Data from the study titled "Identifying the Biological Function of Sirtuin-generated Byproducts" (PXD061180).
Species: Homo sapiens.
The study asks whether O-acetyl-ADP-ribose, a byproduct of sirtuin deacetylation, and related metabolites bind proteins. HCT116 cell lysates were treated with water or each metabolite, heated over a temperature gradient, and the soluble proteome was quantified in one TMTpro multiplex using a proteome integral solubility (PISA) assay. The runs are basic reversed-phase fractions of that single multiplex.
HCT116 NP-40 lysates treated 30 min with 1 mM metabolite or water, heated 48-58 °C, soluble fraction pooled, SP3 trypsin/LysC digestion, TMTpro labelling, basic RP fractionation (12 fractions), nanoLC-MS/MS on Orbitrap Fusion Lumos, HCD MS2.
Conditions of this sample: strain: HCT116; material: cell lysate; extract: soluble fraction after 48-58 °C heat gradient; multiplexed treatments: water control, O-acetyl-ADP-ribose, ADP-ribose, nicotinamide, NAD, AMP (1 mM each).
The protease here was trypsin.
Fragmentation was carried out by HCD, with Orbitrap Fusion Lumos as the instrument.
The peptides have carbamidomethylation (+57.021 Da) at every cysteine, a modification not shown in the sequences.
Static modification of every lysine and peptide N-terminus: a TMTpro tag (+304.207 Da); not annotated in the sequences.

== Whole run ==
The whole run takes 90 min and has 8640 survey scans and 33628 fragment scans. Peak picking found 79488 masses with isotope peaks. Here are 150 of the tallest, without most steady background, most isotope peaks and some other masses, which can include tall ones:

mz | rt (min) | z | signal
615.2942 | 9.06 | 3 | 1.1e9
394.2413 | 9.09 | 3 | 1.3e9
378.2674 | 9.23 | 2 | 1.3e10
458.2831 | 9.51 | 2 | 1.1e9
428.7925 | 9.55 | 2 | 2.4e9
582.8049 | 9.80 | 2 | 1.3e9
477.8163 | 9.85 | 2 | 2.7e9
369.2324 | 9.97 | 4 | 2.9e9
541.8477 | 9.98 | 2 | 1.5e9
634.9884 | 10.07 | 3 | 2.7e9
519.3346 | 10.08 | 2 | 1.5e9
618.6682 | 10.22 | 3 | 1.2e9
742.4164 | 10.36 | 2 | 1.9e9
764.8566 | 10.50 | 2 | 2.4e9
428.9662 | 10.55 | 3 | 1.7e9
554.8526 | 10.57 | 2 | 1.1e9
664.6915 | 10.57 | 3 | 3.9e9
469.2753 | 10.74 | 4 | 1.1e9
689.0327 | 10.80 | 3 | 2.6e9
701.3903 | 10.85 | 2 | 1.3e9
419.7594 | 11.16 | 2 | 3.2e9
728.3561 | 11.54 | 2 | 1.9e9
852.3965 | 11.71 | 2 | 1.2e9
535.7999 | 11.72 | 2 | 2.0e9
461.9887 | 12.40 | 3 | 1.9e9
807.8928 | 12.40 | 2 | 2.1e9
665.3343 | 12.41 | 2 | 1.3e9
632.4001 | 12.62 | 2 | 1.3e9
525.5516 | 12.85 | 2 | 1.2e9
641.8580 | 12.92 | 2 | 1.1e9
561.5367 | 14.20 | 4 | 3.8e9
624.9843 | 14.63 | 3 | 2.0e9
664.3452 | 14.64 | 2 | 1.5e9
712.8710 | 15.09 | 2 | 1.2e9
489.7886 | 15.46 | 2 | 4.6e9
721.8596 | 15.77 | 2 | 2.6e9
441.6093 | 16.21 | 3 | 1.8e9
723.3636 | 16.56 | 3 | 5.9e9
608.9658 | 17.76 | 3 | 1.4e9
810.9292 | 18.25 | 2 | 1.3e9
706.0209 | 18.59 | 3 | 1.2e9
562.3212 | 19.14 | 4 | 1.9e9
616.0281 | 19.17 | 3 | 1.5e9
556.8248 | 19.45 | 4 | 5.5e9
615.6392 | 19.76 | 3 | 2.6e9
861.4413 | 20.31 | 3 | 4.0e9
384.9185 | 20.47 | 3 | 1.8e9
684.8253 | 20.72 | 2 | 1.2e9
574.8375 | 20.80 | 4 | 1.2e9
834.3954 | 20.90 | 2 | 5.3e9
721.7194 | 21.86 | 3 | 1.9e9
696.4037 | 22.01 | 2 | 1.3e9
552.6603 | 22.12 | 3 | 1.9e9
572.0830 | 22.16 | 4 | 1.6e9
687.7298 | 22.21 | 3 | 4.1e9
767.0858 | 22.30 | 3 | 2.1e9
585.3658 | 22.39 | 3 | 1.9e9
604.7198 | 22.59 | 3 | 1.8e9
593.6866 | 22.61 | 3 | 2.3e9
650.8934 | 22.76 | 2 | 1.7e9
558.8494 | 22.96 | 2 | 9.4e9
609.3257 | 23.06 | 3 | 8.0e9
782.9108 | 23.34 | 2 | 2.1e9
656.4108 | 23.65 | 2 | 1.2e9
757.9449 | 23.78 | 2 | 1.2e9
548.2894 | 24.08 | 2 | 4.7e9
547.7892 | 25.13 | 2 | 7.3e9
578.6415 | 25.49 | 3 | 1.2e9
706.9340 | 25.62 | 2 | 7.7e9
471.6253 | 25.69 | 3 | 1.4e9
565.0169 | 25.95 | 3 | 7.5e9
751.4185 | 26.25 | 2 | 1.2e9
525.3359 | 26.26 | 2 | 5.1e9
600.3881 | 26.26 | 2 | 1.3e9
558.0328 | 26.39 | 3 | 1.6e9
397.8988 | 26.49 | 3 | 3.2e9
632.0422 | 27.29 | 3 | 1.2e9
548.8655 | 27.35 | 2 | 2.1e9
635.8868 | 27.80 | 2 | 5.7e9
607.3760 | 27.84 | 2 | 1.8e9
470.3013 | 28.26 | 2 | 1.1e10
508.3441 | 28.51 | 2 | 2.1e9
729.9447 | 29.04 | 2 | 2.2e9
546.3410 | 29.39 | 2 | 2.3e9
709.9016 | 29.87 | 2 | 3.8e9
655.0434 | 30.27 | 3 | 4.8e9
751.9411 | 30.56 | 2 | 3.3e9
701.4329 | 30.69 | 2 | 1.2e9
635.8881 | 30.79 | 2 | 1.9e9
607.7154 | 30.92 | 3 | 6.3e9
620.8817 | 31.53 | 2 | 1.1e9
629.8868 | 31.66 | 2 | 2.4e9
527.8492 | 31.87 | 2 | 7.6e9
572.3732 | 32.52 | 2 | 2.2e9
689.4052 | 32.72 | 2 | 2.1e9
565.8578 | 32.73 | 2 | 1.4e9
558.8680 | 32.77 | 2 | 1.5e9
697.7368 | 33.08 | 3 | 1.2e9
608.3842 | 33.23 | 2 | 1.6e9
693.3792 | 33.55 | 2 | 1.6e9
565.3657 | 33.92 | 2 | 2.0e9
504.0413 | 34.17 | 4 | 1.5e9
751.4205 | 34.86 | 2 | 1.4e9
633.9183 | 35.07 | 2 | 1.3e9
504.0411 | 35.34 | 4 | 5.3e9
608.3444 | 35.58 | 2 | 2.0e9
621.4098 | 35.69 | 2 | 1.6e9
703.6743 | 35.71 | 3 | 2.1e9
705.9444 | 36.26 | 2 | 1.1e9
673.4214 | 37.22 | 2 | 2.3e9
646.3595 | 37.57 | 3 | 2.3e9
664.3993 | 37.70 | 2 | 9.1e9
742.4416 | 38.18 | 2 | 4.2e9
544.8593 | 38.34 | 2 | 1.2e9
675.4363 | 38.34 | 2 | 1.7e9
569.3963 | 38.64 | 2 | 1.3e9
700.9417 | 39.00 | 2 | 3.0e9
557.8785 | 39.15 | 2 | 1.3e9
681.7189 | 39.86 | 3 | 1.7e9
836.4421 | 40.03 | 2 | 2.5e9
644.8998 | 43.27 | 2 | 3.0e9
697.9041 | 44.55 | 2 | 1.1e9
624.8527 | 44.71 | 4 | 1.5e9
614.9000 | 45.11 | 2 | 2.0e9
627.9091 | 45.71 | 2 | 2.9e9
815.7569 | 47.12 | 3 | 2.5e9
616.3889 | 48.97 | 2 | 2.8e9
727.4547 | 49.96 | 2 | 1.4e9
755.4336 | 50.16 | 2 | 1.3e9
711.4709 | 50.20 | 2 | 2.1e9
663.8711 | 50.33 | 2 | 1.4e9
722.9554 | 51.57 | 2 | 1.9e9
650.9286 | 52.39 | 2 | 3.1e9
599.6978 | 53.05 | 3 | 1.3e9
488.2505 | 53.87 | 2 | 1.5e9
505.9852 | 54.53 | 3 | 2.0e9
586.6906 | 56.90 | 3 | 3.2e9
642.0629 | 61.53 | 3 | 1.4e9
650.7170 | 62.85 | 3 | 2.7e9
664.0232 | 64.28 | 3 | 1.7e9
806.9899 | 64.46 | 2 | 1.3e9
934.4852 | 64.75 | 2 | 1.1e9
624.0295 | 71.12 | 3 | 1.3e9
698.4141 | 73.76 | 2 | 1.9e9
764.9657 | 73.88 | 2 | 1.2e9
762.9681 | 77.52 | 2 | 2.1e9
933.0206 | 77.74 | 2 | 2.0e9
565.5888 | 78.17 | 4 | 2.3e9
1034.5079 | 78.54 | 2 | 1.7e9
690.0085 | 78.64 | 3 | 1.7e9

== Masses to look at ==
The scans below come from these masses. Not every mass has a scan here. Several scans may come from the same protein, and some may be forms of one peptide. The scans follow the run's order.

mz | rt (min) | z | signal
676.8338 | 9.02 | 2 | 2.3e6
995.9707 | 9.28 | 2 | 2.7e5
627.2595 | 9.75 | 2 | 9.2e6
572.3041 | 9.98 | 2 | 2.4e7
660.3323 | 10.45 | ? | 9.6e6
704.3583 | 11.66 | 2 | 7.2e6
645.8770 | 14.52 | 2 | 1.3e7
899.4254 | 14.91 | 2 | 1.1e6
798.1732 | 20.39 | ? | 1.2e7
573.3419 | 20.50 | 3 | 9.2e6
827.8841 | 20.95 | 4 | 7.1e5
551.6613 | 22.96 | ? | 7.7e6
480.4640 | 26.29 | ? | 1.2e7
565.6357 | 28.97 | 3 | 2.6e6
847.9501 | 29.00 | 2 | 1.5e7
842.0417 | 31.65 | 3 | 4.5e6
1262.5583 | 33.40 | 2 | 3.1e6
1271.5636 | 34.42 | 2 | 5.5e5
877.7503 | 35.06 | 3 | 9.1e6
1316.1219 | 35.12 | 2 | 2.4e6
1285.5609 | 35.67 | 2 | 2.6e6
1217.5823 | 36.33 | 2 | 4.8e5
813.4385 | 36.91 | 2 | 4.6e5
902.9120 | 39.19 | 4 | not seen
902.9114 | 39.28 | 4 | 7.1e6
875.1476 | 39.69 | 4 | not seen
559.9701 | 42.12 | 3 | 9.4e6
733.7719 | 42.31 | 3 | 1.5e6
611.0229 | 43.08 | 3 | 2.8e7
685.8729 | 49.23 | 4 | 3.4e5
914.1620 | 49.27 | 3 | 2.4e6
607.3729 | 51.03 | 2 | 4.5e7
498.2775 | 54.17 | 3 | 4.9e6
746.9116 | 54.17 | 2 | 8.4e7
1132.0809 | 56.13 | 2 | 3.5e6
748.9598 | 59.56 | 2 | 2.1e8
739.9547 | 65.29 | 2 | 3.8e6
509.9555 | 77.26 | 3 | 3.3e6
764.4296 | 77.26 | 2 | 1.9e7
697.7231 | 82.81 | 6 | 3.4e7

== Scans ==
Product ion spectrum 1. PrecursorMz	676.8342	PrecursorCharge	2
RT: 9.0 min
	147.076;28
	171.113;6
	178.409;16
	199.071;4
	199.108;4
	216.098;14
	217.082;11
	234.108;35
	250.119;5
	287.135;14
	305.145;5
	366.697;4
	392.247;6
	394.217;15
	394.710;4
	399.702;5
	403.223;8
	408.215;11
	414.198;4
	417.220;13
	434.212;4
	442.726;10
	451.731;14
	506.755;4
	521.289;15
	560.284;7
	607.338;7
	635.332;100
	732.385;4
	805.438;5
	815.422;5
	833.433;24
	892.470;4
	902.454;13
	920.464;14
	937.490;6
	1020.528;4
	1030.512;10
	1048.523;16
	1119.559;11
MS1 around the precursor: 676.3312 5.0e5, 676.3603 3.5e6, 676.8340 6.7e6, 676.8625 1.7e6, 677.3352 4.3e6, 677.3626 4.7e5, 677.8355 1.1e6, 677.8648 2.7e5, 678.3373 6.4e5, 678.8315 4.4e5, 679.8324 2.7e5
Candidate peptides:
1) SENPTSQASQ	99%
Fragment assignments:
147.076 y1
234.108 y2
305.145 y3
392.247 b1
521.289 b2
635.332 b3
732.385 b4
833.433 b5
920.464 b6
1048.523 b7
1119.559 b8
216.098 y2-H2O
217.082 y2-NH3
287.135 y3-H2O
815.422 b5-H2O
902.454 b6-H2O
1030.512 b7-H2O
607.338 a3
805.438 a5
892.470 a6
1020.528 a7
171.113 int(PT-CO)
199.108 int(PT)
414.198 int(PTSQ)

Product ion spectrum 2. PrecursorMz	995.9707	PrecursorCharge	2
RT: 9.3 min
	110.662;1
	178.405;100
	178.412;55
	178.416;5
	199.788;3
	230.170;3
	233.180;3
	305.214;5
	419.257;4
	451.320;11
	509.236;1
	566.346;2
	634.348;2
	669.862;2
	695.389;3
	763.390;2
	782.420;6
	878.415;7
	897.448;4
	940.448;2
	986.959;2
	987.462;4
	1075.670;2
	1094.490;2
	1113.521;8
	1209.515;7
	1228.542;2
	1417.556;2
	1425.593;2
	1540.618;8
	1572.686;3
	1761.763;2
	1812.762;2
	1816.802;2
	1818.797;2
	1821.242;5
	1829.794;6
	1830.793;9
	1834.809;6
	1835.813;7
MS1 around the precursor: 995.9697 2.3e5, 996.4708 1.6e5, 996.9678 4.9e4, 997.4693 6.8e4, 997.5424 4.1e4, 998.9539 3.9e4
Candidate peptides:
1) NSQEDSEDSEDK	99%
Fragment assignments:
451.320 y1
566.346 y2
695.389 y3
782.420 y4
897.448 y5
1113.521 y7
1228.542 y8
1572.686 y11
419.257 b1
634.348 b3
763.390 b4
878.415 b5
1094.490 b7
1209.515 b8
1425.593 b10
1540.618 b11
986.959 p-H2O²⁺
987.462 p-NH3²⁺
305.214 tag ion

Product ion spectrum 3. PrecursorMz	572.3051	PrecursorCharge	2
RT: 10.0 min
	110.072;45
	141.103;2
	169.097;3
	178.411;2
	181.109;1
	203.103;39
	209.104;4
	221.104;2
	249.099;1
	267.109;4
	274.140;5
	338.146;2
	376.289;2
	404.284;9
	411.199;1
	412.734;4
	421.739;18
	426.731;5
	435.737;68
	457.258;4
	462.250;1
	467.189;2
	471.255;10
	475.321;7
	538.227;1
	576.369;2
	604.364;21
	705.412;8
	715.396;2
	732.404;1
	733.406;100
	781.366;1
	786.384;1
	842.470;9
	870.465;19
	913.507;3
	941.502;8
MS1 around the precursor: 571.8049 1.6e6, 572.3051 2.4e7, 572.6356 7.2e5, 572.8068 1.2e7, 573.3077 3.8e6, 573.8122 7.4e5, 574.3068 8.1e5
Candidate peptides:
1) VAEEHAPS	90%
Fragment assignments:
203.103 y2
274.140 y3
411.199 y4
404.284 b1
475.321 b2
604.364 b3
733.406 b4
870.465 b5
435.737 b5²⁺
941.502 b6
471.255 b6²⁺
715.396 b4-H2O
426.731 b5-H2O²⁺
462.250 b6-H2O²⁺
376.289 a1
576.369 a3
705.412 a4
842.470 a5
913.507 a6
141.103 int(AP-CO)
169.097 int(AP)
181.109 int(HA-CO)
209.104 int(HA)
249.099 int(EH-H2O)
267.109 int(EH)
338.146 int(EHA)
467.189 int(AEEH)
110.072 immonium H

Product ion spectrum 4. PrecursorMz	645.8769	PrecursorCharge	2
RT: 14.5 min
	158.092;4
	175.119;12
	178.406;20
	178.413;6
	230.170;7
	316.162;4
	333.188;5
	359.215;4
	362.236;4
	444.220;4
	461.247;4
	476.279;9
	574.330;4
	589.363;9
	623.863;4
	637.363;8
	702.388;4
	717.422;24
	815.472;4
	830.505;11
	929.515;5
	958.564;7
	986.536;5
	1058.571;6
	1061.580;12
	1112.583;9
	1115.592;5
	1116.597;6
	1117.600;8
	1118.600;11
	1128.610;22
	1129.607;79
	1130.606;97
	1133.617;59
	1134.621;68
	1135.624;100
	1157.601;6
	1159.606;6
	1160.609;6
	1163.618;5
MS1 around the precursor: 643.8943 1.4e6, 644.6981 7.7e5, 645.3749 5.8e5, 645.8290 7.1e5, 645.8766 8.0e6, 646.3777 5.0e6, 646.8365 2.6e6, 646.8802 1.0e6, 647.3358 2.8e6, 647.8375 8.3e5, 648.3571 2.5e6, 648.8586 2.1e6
Candidate peptides:
1) GNLQLQGTR	99%
Fragment assignments:
175.119 y1
333.188 y3
461.247 y4
574.330 y5
702.388 y6
815.472 y7
929.515 y8
362.236 b1
476.279 b2
589.363 b3
717.422 b4
830.505 b5
958.564 b6
158.092 y1-NH3
316.162 y3-NH3
444.220 y4-NH3
637.363 p-NH3²⁺

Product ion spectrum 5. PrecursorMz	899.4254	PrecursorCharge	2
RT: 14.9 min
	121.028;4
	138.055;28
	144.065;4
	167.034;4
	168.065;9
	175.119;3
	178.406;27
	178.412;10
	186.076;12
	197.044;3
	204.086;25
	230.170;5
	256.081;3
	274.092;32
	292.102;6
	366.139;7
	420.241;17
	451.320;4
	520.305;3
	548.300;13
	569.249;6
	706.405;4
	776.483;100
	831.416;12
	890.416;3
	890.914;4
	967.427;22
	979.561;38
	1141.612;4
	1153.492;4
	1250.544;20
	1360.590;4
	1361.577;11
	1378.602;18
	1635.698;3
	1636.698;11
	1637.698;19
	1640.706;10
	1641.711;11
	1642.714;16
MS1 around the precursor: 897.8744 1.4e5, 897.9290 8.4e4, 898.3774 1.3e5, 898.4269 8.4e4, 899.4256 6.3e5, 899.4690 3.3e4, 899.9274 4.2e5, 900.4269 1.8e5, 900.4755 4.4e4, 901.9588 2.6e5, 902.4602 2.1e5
Candidate peptides:
1) DQPGEPATEFSCR	99%
Fragment assignments:
175.119 y1
569.249 y4
967.427 y8
1153.492 y10
1250.544 y11
1378.602 y12
420.241 b1
548.300 b2
831.416 b5
1360.590 y12-H2O
1361.577 y12-NH3
520.305 a2
890.416 p-H2O²⁺
890.914 p-NH3²⁺

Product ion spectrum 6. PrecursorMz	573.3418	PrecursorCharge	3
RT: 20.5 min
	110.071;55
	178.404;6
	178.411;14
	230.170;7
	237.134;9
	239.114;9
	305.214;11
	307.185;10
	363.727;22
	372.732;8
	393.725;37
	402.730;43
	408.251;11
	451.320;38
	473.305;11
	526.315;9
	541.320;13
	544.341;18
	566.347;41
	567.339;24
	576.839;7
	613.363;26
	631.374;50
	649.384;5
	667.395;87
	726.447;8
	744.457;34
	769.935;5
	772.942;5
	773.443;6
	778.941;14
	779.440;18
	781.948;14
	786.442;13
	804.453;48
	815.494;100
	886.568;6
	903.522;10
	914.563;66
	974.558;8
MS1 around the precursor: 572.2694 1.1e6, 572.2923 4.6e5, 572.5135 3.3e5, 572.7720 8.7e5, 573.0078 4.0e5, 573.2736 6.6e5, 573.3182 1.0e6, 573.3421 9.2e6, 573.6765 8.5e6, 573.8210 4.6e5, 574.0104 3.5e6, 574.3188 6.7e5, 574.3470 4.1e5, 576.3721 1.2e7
Candidate peptides:
1) PAASLAVHTDK	99%
Fragment assignments:
451.320 y1
566.347 y2
667.395 y3
804.453 y4
402.730 y4²⁺
903.522 y5
974.558 y6
473.305 b2
544.341 b3
631.374 b4
744.457 b5
815.494 b6
914.563 b7
526.315 b8²⁺
576.839 b9²⁺
649.384 y3-H2O
786.442 y4-H2O
393.725 y4-H2O²⁺
613.363 b4-H2O
726.447 b5-H2O
886.568 a7
567.339 p-H2O³⁺
237.134 int(VH)
239.114 int(HT)
110.071 immonium H
305.214 tag ion

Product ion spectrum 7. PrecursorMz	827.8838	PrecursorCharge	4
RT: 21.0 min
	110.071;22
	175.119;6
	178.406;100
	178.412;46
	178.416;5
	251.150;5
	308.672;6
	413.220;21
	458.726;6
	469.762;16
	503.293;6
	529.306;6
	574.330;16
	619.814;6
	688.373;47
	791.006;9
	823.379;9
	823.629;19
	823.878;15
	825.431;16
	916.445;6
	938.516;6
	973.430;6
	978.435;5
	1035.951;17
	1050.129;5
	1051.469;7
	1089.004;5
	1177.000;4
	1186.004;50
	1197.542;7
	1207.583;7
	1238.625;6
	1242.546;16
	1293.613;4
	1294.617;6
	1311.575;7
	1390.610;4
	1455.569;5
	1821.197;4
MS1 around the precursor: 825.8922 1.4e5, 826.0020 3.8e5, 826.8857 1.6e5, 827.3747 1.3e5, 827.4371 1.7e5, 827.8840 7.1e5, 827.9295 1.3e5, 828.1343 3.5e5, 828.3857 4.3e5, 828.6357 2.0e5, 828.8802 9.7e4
Candidate peptides:
1) SHSANDSEEFFREDDGGADLHNATNLR	99%
Fragment assignments:
175.119 y1
503.293 y4
574.330 y5
688.373 y6
825.431 y7
413.220 y7²⁺
938.516 y8
469.762 y8²⁺
1238.625 y12
619.814 y12²⁺
1089.004 y19²⁺
1311.575 y23²⁺
1390.610 y25²⁺
529.306 b2
308.672 b3²⁺
916.445 b6
458.726 b6²⁺
978.435 b14²⁺
1035.951 b15²⁺
1186.004 b19²⁺
791.006 b19³⁺
1242.546 b20²⁺
1177.000 b19-H2O²⁺
823.379 p-H2O⁴⁺
823.629 p-NH3⁴⁺
251.150 int(LH)
110.071 immonium H
823.878 p-NH3⁴⁺ isotope

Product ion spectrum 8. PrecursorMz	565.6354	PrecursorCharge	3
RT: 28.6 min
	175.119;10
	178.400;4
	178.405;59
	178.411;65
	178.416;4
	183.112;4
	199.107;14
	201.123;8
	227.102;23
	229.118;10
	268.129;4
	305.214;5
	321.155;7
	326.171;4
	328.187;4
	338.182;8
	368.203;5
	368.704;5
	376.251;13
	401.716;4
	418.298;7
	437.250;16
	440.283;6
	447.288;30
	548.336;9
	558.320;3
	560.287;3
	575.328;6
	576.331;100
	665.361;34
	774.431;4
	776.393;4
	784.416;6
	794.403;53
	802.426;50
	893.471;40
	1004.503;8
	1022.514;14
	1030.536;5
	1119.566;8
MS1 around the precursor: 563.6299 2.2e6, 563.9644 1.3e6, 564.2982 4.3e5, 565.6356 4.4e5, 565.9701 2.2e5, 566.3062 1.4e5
Candidate peptides:
1) AAEPEVEVEVYR	99%
Fragment assignments:
175.119 y1
338.182 y2
437.250 y3
665.361 y5
794.403 y6
893.471 y7
1022.514 y8
1119.566 y9
560.287 y9²⁺
376.251 b1
447.288 b2
576.331 b3
802.426 b5
1030.536 b7
321.155 y2-NH3
776.393 y6-H2O
1004.503 y8-H2O
558.320 b3-H2O
784.416 b5-H2O
548.336 a3
774.431 a5
199.107 int(EP-CO)
201.123 int(EV-CO)
227.102 int(EP)
229.118 int(EV)
326.171 int(PEV)
328.187 int(VEV)
305.214 tag ion

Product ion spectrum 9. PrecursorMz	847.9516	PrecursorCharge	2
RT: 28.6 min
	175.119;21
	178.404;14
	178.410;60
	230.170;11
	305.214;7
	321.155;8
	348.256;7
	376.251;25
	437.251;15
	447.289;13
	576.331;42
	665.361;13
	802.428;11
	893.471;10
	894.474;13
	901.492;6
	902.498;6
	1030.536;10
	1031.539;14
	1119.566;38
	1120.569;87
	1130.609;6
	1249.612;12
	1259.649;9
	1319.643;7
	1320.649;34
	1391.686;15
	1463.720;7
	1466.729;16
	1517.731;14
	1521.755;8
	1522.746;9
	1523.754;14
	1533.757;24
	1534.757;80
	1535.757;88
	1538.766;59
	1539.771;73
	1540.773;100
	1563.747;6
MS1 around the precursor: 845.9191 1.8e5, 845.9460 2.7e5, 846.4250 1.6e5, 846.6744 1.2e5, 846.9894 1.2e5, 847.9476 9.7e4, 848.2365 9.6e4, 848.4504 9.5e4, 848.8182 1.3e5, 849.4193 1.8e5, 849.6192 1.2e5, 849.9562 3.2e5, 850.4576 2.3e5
Same neutral mass as scan 8, at another charge and at about the same time. The peaks in common include that scan's b3, b5, b7, y1, y3, y5, y7 and y9.
Candidate peptides:
1) AAEPEVEVEVYR	99%
Fragment assignments:
175.119 y1
437.251 y3
665.361 y5
893.471 y7
1119.566 y9
1319.643 y11
376.251 b1
447.289 b2
576.331 b3
802.428 b5
901.492 b6
1030.536 b7
321.155 y2-NH3
348.256 a1
305.214 tag ion
902.498 b6 isotope

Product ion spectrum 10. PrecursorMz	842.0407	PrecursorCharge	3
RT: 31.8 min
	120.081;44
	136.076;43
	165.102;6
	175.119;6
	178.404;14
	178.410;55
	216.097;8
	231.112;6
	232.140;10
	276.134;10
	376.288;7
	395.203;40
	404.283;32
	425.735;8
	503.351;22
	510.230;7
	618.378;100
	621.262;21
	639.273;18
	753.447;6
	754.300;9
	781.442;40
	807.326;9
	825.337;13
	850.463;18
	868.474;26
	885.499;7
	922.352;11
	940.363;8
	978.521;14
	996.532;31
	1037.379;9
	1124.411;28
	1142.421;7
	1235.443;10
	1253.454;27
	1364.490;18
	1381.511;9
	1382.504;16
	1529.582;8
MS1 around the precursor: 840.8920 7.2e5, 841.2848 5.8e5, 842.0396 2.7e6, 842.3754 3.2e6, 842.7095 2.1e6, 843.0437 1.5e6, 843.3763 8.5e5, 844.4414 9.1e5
Candidate peptides: no peptide assigned

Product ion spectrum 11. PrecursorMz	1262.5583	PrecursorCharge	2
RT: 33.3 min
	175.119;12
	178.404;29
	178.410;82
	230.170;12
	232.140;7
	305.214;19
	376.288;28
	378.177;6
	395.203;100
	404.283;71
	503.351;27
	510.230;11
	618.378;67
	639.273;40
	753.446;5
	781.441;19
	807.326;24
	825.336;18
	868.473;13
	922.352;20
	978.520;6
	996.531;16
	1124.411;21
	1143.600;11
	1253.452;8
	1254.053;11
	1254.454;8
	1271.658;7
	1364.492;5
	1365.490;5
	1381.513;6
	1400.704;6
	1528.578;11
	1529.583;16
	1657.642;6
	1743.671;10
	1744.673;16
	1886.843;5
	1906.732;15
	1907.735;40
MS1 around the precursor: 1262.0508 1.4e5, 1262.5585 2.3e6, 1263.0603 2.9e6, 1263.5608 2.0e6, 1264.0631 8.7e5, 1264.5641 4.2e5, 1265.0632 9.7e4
Candidate peptides:
1) VVDYSQFQESDD[Dehydrated]ADEDYGR	45%
2) VVDYSQFQESDDAD[Dehydrated]EDYGR	40%
3) another sequence or form	15%
Fragment assignments (best match):
175.119 y1
232.140 y2
395.203 y3
510.230 y4
639.273 y5
825.336 y7
922.352 y8
1124.411 y10
1253.452 y11
1381.513 y12
1528.578 y13
1743.671 y15
1906.732 y16
404.283 b1
503.351 b2
618.378 b3
781.441 b4
868.473 b5
996.531 b6
1143.600 b7
1271.658 b8
1400.704 b9
378.177 y3-NH3
807.326 y7-H2O
1364.492 y12-NH3
978.520 b6-H2O
376.288 a1
753.446 a4
1254.053 p-NH3²⁺
305.214 tag ion
1254.454 y11 isotope
1365.490 y12-NH3 isotope
1529.583 y13 isotope
1744.673 y15 isotope

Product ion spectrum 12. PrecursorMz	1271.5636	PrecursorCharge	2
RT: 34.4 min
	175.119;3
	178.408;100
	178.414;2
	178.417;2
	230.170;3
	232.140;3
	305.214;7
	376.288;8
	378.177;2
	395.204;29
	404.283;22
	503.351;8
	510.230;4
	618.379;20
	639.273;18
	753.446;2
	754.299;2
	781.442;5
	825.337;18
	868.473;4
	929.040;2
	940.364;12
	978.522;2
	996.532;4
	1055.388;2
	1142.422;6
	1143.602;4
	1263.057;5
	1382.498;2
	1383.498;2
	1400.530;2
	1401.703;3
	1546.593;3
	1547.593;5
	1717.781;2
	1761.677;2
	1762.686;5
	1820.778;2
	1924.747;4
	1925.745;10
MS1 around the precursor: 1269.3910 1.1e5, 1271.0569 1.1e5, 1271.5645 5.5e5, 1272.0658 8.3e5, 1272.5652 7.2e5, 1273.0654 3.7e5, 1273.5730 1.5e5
Candidate peptides:
1) VVDYSQFQESDDADEDYGR	99%
Fragment assignments:
175.119 y1
232.140 y2
395.204 y3
510.230 y4
639.273 y5
754.299 y6
825.337 y7
940.364 y8
1055.388 y9
1142.422 y10
1546.593 y13
1761.677 y15
1924.747 y16
404.283 b1
503.351 b2
618.379 b3
781.442 b4
868.473 b5
996.532 b6
1143.602 b7
1717.781 b12
378.177 y3-NH3
1382.498 y12-NH3
978.522 b6-H2O
376.288 a1
753.446 a4
1263.057 p-NH3²⁺
305.214 tag ion
1383.498 y12-NH3 isotope
1547.593 y13 isotope

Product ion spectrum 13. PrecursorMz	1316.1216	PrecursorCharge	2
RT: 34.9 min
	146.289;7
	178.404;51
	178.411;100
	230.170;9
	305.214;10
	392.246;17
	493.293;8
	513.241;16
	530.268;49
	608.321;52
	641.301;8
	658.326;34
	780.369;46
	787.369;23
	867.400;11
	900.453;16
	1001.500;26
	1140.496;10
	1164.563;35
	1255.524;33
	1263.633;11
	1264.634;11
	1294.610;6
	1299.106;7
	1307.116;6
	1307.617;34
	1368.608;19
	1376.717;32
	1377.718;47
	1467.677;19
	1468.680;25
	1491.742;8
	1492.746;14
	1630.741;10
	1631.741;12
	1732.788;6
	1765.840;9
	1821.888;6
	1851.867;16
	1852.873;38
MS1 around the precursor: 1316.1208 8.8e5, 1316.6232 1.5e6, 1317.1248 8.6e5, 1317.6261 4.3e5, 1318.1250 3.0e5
Candidate peptides:
1) STDGDSGSEDLVYTIEQPSNGR	99%
Fragment assignments:
530.268 y5
658.326 y6
787.369 y7
900.453 y8
1001.500 y9
1164.563 y10
1263.633 y11
1376.717 y12
1491.742 y13
1851.867 y17
392.246 b1
493.293 b2
608.321 b3
780.369 b5
867.400 b6
1140.496 b9
1255.524 b10
1368.608 b11
1467.677 b12
1630.741 b13
513.241 y5-NH3
641.301 y6-NH3
1307.116 p-H2O²⁺
1307.617 p-NH3²⁺
305.214 tag ion
1264.634 y11 isotope
1377.718 y12 isotope
1468.680 b12 isotope
1492.746 y13 isotope
1631.741 b13 isotope

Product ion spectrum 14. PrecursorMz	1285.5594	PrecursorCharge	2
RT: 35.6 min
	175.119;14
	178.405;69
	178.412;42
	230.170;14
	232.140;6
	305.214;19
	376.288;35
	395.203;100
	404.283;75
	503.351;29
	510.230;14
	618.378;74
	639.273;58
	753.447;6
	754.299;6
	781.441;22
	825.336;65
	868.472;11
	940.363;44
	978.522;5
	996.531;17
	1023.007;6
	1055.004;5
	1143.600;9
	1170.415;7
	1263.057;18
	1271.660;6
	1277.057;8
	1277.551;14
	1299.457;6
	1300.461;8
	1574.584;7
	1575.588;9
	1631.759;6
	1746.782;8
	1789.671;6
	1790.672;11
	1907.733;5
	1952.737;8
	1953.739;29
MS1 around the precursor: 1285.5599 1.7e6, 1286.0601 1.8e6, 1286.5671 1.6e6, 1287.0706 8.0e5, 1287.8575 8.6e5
Against scan 12, the neutral mass is about 27.99 Da heavier. Recurring here: that scan's y1, y2, y3, y4, y5, y6, y7 and y8. Moved by the same mass: scan 12's y10 to 1170.415, y13 to 1574.584, y15 to 1789.671, y16 to 1952.737.
Candidate peptides:
1) VVDYSQFQES[Formyl]DDADEDYGR	90%
Fragment assignments:
175.119 y1
232.140 y2
395.203 y3
510.230 y4
639.273 y5
754.299 y6
825.336 y7
940.363 y8
1170.415 y10
1299.457 y11
1574.584 y13
1789.671 y15
1952.737 y16
404.283 b1
503.351 b2
618.378 b3
781.441 b4
868.472 b5
996.531 b6
1143.600 b7
1271.660 b8
978.522 b6-H2O
376.288 a1
753.447 a4
305.214 tag ion
1300.461 y11 isotope
1575.588 y13 isotope
1790.672 y15 isotope

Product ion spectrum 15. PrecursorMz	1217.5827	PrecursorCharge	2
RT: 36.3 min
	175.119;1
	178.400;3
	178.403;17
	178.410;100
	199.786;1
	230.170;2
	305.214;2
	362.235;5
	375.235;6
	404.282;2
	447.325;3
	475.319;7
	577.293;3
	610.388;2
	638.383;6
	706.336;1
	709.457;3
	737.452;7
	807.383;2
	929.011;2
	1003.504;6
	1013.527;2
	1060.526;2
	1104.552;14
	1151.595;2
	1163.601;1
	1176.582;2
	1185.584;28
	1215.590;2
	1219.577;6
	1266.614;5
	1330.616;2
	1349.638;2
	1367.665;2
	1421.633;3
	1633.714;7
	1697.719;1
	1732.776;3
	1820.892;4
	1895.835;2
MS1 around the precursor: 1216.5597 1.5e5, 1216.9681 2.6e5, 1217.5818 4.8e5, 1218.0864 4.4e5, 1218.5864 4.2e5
Candidate peptides:
1) GIYVM[Oxidation]ESDDTPVTESDLSR	99%
Fragment assignments:
175.119 y1
375.235 y3
577.293 y5
706.336 y6
807.383 y7
1003.504 y9
1104.552 y10
1219.577 y11
1421.633 y13
1697.719 y15
362.235 b1
475.319 b2
638.383 b3
737.452 b4
1013.527 b6
1215.590 b8
1330.616 b9
1633.714 y15-CH4SO
1732.776 y16-CH4SO
1151.595 b8-CH4SO
1266.614 b9-CH4SO
1367.665 b10-CH4SO
447.325 a2
610.388 a3
709.457 a4
1185.584 p-CH4SO²⁺
305.214 tag ion

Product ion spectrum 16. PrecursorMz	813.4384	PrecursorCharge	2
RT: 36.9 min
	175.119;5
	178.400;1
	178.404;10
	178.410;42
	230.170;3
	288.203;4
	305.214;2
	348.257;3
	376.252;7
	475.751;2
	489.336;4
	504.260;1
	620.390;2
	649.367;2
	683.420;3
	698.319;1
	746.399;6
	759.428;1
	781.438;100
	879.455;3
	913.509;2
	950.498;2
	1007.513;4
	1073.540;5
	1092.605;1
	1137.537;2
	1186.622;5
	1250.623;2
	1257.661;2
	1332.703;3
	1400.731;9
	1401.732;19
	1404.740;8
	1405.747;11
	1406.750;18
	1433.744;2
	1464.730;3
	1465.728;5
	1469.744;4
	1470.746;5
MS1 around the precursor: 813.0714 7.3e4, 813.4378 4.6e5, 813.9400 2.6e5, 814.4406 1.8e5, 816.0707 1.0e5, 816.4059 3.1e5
Candidate peptides:
1) AICTEAGLM[Oxidation]ALR	90%
Fragment assignments:
175.119 y1
288.203 y2
1137.537 y10
1250.623 y11
376.252 b1
489.336 b2
649.367 b3
879.455 b5
950.498 b6
1007.513 b7
683.420 y7-CH4SO
913.509 y9-CH4SO
1073.540 y10-CH4SO
1186.622 y11-CH4SO
1433.744 b11-H2O
348.257 a1
781.438 p-CH4SO²⁺
305.214 tag ion

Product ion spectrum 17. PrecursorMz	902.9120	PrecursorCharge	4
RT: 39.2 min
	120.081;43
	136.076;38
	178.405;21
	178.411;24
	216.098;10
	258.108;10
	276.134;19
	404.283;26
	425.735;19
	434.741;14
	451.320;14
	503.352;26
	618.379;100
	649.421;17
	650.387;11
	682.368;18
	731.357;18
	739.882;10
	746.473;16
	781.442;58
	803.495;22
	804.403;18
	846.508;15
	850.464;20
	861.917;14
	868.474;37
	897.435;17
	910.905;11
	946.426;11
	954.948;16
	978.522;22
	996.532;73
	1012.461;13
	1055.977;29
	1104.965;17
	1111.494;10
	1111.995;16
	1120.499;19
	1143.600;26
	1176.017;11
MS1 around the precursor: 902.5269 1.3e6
Compared with scan 12, the neutral mass is about 1066.51 Da heavier. Shared peaks include scan 12's b1, b2, b3, b4, b5, b6 and b7.
Candidate peptides:
1) VVDYSQFQESDDADEDYGRDS[Phospho]GPPTK	95%
Fragment assignments:
451.320 y1
649.421 y3
746.473 y4
803.495 y5
731.357 y10²⁺
910.905 y13²⁺
946.426 y14²⁺
1104.965 y17²⁺
404.283 b1
503.352 b2
618.379 b3
781.442 b4
868.474 b5
996.532 b6
1143.600 b7
682.368 y10-H3PO4²⁺
739.882 y11-H3PO4²⁺
804.403 y12-H3PO4²⁺
861.917 y13-H3PO4²⁺
897.435 y14-H3PO4²⁺
954.948 y15-H3PO4²⁺
1012.461 y16-H3PO4²⁺
1055.977 y17-H3PO4²⁺
1120.499 y18-H3PO4²⁺
850.464 b5-H2O
978.522 b6-H2O
216.098 int(SQ)
258.108 int(QE)
276.134 int(QF)
120.081 immonium F
136.076 immonium Y

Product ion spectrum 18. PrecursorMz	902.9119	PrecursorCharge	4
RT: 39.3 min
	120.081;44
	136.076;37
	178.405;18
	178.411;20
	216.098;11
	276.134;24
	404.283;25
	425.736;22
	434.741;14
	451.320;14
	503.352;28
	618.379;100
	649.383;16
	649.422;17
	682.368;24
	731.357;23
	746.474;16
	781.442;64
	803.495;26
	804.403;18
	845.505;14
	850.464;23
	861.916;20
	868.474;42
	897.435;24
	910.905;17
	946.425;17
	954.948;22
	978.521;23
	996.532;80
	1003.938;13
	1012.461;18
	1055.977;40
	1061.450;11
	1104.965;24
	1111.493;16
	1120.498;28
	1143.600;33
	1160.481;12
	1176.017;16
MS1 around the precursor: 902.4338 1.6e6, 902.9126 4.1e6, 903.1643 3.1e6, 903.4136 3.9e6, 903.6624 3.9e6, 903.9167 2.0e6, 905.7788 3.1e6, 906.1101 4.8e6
Same precursor as scan 17 and at about the same time. The peaks in common include that scan's y1, y3, y4, y5, y10²⁺, y13²⁺, y14²⁺ and y17²⁺.
Candidate peptides:
1) VVDYSQFQESDDADEDYGRDS[Phospho]GPPTK	95%
Fragment assignments:
451.320 y1
649.422 y3
746.474 y4
803.495 y5
731.357 y10²⁺
910.905 y13²⁺
946.425 y14²⁺
1003.938 y15²⁺
1061.450 y16²⁺
1104.965 y17²⁺
404.283 b1
503.352 b2
618.379 b3
781.442 b4
868.474 b5
996.532 b6
1143.600 b7
682.368 y10-H3PO4²⁺
804.403 y12-H3PO4²⁺
861.916 y13-H3PO4²⁺
897.435 y14-H3PO4²⁺
954.948 y15-H3PO4²⁺
1012.461 y16-H3PO4²⁺
1055.977 y17-H3PO4²⁺
1120.498 y18-H3PO4²⁺
1160.481 y18-H2O²⁺
850.464 b5-H2O
978.521 b6-H2O
216.098 int(SQ)
276.134 int(QF)
120.081 immonium F
136.076 immonium Y

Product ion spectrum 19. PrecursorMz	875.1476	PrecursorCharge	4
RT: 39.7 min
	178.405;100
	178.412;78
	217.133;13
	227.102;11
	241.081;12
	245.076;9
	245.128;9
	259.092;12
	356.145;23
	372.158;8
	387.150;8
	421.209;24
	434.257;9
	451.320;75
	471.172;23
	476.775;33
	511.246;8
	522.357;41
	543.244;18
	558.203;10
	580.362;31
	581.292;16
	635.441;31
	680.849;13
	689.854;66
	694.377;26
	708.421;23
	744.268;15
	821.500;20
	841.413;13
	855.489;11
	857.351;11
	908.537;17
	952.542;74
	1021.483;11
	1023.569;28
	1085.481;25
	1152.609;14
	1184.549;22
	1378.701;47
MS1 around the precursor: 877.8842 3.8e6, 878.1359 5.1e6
Candidate peptides:
1) EM[Oxidation]LM[Oxidation]EDVGSEEEQEEEDEAPFQEK	99%
Fragment assignments:
451.320 y1
580.362 y2
708.421 y3
855.489 y4
952.542 y5
476.775 y5²⁺
434.257 b1
581.292 b2
694.377 b3
841.413 b4
1085.481 b6
1184.549 b7
1021.483 b6-CH4SO
217.133 int(PF-CO)
241.081 int(EE-H2O)
245.076 int(ED)
245.128 int(PF)
259.092 int(EE)
387.150 int(EEQ)

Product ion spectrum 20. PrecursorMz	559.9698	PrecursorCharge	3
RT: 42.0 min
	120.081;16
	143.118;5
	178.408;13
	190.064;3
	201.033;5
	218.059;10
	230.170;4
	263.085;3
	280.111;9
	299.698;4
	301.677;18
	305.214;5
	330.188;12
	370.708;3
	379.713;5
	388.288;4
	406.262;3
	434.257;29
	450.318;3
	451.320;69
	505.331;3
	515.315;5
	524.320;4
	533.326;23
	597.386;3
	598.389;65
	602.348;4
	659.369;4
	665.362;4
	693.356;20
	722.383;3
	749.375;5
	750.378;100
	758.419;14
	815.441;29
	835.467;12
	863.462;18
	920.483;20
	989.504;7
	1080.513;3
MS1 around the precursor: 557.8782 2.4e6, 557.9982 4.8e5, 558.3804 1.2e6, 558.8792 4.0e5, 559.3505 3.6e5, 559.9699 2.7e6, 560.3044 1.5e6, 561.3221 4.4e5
Candidate peptides:
1) EVCGLGCFK	99%
Fragment assignments:
451.320 y1
598.389 y2
299.698 y2²⁺
758.419 y3
379.713 y3²⁺
815.441 y4
434.257 b1
533.326 b2
693.356 b3
750.378 b4
863.462 b5
920.483 b6
1080.513 b7
515.315 b2-H2O
406.262 a1
505.331 a2
665.362 a3
722.383 a4
835.467 a5
190.064 int(CG-CO)
218.059 int(CG)
120.081 immonium F
305.214 tag ion

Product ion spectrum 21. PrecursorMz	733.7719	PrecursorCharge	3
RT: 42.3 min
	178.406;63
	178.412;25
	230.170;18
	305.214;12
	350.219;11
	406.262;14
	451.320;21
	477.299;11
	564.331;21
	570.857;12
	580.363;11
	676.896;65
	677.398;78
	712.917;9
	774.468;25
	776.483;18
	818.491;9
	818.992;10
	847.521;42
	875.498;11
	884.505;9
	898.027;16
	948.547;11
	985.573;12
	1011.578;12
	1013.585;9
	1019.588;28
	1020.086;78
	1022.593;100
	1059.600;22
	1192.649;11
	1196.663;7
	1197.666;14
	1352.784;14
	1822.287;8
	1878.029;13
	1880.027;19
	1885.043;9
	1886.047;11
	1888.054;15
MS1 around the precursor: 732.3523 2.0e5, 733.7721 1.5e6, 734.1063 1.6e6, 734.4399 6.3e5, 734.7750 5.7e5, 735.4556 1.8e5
Candidate peptides:
1) TASPLPLRPDAPVEK	99%
Fragment assignments:
451.320 y1
580.363 y2
776.483 y4
847.521 y5
1059.600 y7
818.491 y12²⁺
406.262 b1
477.299 b2
564.331 b3
774.468 b5
570.857 b8²⁺
1352.784 b10
676.896 b10²⁺
305.214 tag ion
677.398 b10²⁺ isotope
818.992 y12²⁺ isotope

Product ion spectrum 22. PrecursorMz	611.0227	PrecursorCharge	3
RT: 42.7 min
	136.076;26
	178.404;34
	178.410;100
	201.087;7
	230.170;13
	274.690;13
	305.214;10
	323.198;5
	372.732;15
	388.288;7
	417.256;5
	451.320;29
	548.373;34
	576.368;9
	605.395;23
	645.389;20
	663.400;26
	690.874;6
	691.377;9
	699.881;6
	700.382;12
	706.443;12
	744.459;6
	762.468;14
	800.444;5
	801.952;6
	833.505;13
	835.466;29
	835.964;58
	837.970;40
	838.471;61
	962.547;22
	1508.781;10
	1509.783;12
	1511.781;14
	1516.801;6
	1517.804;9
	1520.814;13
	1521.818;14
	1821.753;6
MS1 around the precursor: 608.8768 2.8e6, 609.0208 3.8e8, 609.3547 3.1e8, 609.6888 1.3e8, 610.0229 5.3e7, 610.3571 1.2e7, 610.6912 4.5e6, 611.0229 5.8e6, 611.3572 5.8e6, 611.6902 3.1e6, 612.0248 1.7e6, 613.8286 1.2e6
Candidate peptides:
1) SLASVAEYTGPK	99%
Fragment assignments:
451.320 y1
548.373 y2
274.690 y2²⁺
605.395 y3
706.443 y4
576.368 b3
663.400 b4
762.468 b5
833.505 b6
962.547 b7
645.389 b4-H2O
744.459 b5-H2O
136.076 immonium Y
305.214 tag ion

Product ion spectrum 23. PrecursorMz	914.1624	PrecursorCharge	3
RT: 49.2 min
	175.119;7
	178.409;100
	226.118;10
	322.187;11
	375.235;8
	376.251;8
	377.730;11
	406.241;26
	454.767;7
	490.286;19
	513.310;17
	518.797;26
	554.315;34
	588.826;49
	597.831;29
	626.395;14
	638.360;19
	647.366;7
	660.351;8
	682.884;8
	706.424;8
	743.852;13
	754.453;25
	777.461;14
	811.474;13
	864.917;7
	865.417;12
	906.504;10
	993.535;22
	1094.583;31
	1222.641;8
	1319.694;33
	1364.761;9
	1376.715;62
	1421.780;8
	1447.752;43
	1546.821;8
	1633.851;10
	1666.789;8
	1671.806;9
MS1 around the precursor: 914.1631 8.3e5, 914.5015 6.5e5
Candidate peptides:
1) AHLQGPAGASVAGPQTSEAFAITVR	99%
Fragment assignments:
175.119 y1
375.235 y3
706.424 y6
777.461 y7
906.504 y8
993.535 y9
1094.583 y10
1222.641 y11
1319.694 y12
660.351 y12²⁺
1376.715 y13
1447.752 y14
1546.821 y15
1633.851 y16
376.251 b1
513.310 b2
626.395 b3
754.453 b4
377.730 b4²⁺
811.474 b5
406.241 b5²⁺
454.767 b6²⁺
490.286 b7²⁺
518.797 b8²⁺
554.315 b9²⁺
597.831 b10²⁺
647.366 b11²⁺
1364.761 b12
682.884 b12²⁺
1421.780 b13
588.826 b10-H2O²⁺
638.360 b11-H2O²⁺
226.118 int(PQ)

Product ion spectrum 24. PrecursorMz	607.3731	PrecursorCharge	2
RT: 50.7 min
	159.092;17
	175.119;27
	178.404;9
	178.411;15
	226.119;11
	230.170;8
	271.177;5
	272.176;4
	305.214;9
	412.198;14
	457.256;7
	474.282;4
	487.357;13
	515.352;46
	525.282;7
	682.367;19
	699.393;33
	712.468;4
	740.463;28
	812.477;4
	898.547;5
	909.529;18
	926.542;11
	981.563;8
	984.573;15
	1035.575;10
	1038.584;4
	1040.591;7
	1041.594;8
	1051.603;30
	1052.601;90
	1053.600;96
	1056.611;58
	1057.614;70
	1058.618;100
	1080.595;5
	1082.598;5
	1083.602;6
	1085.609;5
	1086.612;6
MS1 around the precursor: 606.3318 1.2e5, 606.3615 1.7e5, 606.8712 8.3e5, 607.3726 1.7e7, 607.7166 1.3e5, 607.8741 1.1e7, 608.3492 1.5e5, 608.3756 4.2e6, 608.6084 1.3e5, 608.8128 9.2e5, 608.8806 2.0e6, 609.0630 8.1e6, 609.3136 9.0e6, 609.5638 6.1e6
Candidate peptides:
1) PIPQWIR	98%
Fragment assignments:
175.119 y1
474.282 y3
699.393 y5
812.477 y6
515.352 b2
740.463 b4
926.542 b5
271.177 y2-NH3
457.256 y3-NH3
682.367 y5-NH3
487.357 a2
712.468 a4
898.547 a5
412.198 int(PQW)
525.282 int(IPQW)
159.092 immonium W
305.214 tag ion

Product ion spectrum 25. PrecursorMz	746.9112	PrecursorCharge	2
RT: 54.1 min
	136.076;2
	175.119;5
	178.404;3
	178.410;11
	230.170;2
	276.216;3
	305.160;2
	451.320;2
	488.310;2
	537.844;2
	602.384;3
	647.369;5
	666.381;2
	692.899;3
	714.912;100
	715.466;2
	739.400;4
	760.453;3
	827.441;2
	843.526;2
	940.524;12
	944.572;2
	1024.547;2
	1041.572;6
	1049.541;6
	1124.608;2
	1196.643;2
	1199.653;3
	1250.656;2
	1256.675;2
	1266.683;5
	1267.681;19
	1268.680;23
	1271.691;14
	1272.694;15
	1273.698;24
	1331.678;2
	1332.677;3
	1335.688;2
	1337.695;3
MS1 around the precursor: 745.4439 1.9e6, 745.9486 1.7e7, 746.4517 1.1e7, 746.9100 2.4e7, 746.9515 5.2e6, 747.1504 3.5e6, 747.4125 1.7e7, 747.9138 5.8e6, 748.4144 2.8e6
Candidate peptides:
1) M[Oxidation]TILQTYFR	90%
Fragment assignments:
175.119 y1
827.441 y6
940.524 y7
1041.572 y8
666.381 b3
305.160 y2-NH3
1024.547 y8-NH3
602.384 b3-CH4SO
715.466 b4-CH4SO
843.526 b5-CH4SO
944.572 b6-CH4SO
714.912 p-CH4SO²⁺
136.076 immonium Y

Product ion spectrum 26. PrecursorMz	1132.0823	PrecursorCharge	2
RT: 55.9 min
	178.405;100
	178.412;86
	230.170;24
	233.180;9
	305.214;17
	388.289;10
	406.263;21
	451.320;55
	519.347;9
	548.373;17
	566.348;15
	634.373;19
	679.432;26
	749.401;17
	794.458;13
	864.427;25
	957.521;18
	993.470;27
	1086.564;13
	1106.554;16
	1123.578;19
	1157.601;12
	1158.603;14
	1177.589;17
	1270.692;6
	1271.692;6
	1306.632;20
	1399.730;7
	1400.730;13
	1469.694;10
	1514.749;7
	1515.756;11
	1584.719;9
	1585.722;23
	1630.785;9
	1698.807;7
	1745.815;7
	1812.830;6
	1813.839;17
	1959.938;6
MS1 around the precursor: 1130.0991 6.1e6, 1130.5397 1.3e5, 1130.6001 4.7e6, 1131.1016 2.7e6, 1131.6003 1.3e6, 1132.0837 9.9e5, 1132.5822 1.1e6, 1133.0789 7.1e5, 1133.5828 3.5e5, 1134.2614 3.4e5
Candidate peptides:
1) TLDDDELAEYDLDK	99%
Fragment assignments:
451.320 y1
566.348 y2
679.432 y3
794.458 y4
957.521 y5
1086.564 y6
1157.601 y7
1270.692 y8
1399.730 y9
1514.749 y10
406.263 b1
519.347 b2
634.373 b3
749.401 b4
864.427 b5
993.470 b6
1106.554 b7
1177.589 b8
1306.632 b9
1469.694 b10
1584.719 b11
1812.830 b13
305.214 tag ion
1158.603 y7 isotope
1271.692 y8 isotope
1515.756 y10 isotope

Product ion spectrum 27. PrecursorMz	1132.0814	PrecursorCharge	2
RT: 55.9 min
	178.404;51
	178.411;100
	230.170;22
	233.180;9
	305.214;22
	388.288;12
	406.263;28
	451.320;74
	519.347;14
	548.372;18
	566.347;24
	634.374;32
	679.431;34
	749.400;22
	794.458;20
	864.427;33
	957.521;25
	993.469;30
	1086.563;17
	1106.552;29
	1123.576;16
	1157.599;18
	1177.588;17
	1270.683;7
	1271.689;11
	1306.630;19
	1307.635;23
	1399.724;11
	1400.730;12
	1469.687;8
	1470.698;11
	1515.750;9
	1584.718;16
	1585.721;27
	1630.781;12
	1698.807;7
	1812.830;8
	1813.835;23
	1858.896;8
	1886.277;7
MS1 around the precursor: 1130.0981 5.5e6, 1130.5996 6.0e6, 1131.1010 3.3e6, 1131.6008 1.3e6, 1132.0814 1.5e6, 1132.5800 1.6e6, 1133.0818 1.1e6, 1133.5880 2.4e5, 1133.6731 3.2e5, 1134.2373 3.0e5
Same precursor as scan 26 and at about the same time. The peaks in common include scan 26's y2, y3, y4, y5, y6, y7, y8 and y9.
Candidate peptides:
1) TLDDDELAEYDLDK	99%
Fragment assignments:
451.320 y1
566.347 y2
679.431 y3
794.458 y4
957.521 y5
1086.563 y6
1157.599 y7
1270.683 y8
1399.724 y9
406.263 b1
519.347 b2
634.374 b3
749.400 b4
864.427 b5
993.469 b6
1106.552 b7
1177.588 b8
1306.630 b9
1469.687 b10
1584.718 b11
1812.830 b13
305.214 tag ion
1307.635 b9 isotope
1400.730 y9 isotope
1470.698 b10 isotope
1585.721 b11 isotope

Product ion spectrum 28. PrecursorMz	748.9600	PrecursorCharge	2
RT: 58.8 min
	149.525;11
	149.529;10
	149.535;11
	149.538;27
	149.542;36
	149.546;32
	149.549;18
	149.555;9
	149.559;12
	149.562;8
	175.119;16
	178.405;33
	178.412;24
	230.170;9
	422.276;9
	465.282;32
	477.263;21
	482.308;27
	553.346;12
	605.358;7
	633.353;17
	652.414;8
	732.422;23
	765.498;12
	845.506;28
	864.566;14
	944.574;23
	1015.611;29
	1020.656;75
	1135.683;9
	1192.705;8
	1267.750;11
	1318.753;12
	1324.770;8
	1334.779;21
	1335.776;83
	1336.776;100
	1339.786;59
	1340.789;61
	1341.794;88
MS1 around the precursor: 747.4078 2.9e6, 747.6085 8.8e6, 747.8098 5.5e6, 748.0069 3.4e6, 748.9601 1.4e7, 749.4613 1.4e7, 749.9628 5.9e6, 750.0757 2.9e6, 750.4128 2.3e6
Candidate peptides:
1) GDGVVLVAPPLR	99%
Fragment assignments:
175.119 y1
482.308 y4
553.346 y5
652.414 y6
765.498 y7
864.566 y8
1020.656 y10
1135.683 y11
477.263 b2
633.353 b4
732.422 b5
845.506 b6
944.574 b7
1015.611 b8
465.282 y4-NH3
605.358 a4

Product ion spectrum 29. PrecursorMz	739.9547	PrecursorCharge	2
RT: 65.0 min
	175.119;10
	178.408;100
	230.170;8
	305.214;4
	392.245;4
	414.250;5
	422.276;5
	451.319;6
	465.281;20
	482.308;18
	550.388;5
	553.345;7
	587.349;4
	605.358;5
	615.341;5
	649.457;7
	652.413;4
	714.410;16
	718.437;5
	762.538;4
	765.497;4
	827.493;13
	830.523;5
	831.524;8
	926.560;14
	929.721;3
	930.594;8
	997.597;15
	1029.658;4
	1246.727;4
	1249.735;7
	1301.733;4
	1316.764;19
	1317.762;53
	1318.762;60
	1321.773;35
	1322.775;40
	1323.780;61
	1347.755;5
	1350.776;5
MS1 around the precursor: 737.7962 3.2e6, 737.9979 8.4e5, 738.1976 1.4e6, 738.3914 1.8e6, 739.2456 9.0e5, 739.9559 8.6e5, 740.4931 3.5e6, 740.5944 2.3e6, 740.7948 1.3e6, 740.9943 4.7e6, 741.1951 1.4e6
Compared with scan 28, the neutral mass is about 18.01 Da lighter. Shared peaks include that scan's y1, y4, y5, y6 and y7. Shifted by that mass: that scan's b4 to 615.341, b5 to 714.410, b6 to 827.493, b7 to 926.560, b8 to 997.597.
Candidate peptides:
1) GD[Dehydrated]GVVLVAPPLR	85%
2) another sequence or form	15%
Fragment assignments:
175.119 y1
482.308 y4
553.345 y5
652.413 y6
765.497 y7
615.341 b4
714.410 b5
827.493 b6
926.560 b7
997.597 b8
465.281 y4-NH3
587.349 a4
305.214 tag ion

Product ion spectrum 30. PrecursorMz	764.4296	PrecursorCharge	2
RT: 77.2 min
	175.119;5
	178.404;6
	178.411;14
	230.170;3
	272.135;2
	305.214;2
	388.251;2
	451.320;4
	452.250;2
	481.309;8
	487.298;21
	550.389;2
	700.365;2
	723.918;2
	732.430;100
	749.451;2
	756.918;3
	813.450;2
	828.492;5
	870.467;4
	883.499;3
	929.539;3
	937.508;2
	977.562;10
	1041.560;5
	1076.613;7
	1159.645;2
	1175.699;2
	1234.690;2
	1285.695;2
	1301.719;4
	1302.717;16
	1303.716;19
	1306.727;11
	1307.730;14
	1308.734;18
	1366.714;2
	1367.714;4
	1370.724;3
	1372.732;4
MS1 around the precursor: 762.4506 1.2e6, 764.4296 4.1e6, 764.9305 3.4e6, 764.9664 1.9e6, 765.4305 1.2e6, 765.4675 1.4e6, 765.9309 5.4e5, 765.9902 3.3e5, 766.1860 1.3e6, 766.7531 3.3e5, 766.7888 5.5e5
Candidate peptides:
1) M[Oxidation]FTLLDVVNR	99%
Fragment assignments:
175.119 y1
487.298 y4
828.492 y7
929.539 y8
1076.613 y9
452.250 b1
700.365 b3
813.450 b4
1041.560 b6
272.135 y2-NH3
749.451 b4-CH4SO
977.562 b6-CH4SO
1175.699 b8-CH4SO
732.430 p-CH4SO²⁺
305.214 tag ion

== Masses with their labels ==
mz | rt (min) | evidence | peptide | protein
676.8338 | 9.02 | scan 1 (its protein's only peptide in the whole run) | SENPTSQASQ | LDB1 (rests on one peptide)
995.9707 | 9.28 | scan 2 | NSQEDSEDSEDK | NUCKS1
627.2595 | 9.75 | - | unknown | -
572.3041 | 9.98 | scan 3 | VAEEHAPS | PSMC1
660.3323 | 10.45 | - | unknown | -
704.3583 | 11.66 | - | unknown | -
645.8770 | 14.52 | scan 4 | GNLQLQGTR | CSPG4
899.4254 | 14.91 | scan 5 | DQPGEPATEFSCR | CSPG4
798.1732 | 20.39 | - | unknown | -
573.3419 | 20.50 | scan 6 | PAASLAVHTDK | PWP1
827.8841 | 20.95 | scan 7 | SHSANDSEEFFREDDGGADLHNATNLR | KIAA0930
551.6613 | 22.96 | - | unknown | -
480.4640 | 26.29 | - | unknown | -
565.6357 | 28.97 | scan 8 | AAEPEVEVEVYR | KIAA0930
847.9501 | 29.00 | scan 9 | AAEPEVEVEVYR | KIAA0930
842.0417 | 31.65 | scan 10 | unknown | -
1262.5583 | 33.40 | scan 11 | VVDYSQFQESDD[Dehydrated]ADEDYGR (site uncertain) | NUCKS1
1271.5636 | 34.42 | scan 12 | VVDYSQFQESDDADEDYGR | NUCKS1
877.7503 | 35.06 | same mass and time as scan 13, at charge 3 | STDGDSGSEDLVYTIEQPSNGR | CSPG4
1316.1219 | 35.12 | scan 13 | STDGDSGSEDLVYTIEQPSNGR | CSPG4
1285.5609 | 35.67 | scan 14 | VVDYSQFQES[Formyl]DDADEDYGR | NUCKS1
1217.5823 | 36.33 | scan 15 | GIYVM[Oxidation]ESDDTPVTESDLSR | CAMSAP1
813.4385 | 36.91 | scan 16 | AICTEAGLM[Oxidation]ALR | PSMC1
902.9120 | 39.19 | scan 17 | VVDYSQFQESDDADEDYGRDS[Phospho]GPPTK | NUCKS1
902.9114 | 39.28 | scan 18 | VVDYSQFQESDDADEDYGRDS[Phospho]GPPTK | NUCKS1
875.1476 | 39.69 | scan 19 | EM[Oxidation]LM[Oxidation]EDVGSEEEQEEEDEAPFQEK | NUCKS1
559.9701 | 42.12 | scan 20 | EVCGLGCFK | KIAA0930
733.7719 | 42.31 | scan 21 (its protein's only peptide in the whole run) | TASPLPLRPDAPVEK | CHD8 (rests on one peptide)
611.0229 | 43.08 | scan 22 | SLASVAEYTGPK | CAMSAP1
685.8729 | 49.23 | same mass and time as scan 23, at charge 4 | AHLQGPAGASVAGPQTSEAFAITVR | CSPG4
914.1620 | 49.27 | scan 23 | AHLQGPAGASVAGPQTSEAFAITVR | CSPG4
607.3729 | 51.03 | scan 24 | PIPQWIR | RPL39P5 (or a close relative)
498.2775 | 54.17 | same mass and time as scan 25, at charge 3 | M[Oxidation]TILQTYFR | ATP6V1G1
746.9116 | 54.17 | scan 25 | M[Oxidation]TILQTYFR | ATP6V1G1
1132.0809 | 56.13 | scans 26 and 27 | TLDDDELAEYDLDK | PWP1
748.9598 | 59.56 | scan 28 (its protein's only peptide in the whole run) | GDGVVLVAPPLR | LSM3 (rests on one peptide)
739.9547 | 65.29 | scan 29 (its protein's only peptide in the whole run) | GD[Dehydrated]GVVLVAPPLR | LSM3 (rests on one peptide)
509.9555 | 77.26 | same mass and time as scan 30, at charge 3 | M[Oxidation]FTLLDVVNR | CSPG4
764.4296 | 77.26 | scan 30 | M[Oxidation]FTLLDVVNR | CSPG4
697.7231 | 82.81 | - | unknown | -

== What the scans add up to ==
- Scans 2, 11, 12, 14, 17, 18 and 19: 4 peptides of Nuclear ubiquitous casein and cyclin-dependent kinase substrate 1 (NUCKS1, Q9H1E3). These scans cover residues 10-35, 53-64 and 105-128 of its 243 residues.
- Scans 3 and 16: 2 peptides of 26S proteasome regulatory subunit 4 (PSMC1, P62191). These scans cover residues 273-280 and 397-408 of its 440 residues.
- Scans 4, 5, 13, 23 and 30: 5 peptides of Chondroitin sulfate proteoglycan 4 (CSPG4, Q6UVK1). These scans cover residues 493-502, 607-619, 832-840, 1499-1520 and 1802-1826 of its 2322 residues.
- Scans 6, 26 and 27: 2 peptides of Periodic tryptophan protein 1 homolog (PWP1, Q13610). These scans cover residues 86-99 and 291-301 of its 501 residues.
- Scans 7, 8, 9 and 20: 3 peptides of Uncharacterized protein KIAA0930 (KIAA0930, Q6ICG6). These scans cover residues 17-25, 73-84 and 322-348 of its 404 residues.
- Scans 15 and 22: 2 peptides of Calmodulin-regulated spectrin-associated protein 1 (CAMSAP1, Q5T5Y3). These scans cover residues 118-136 and 1454-1465 of its 1602 residues.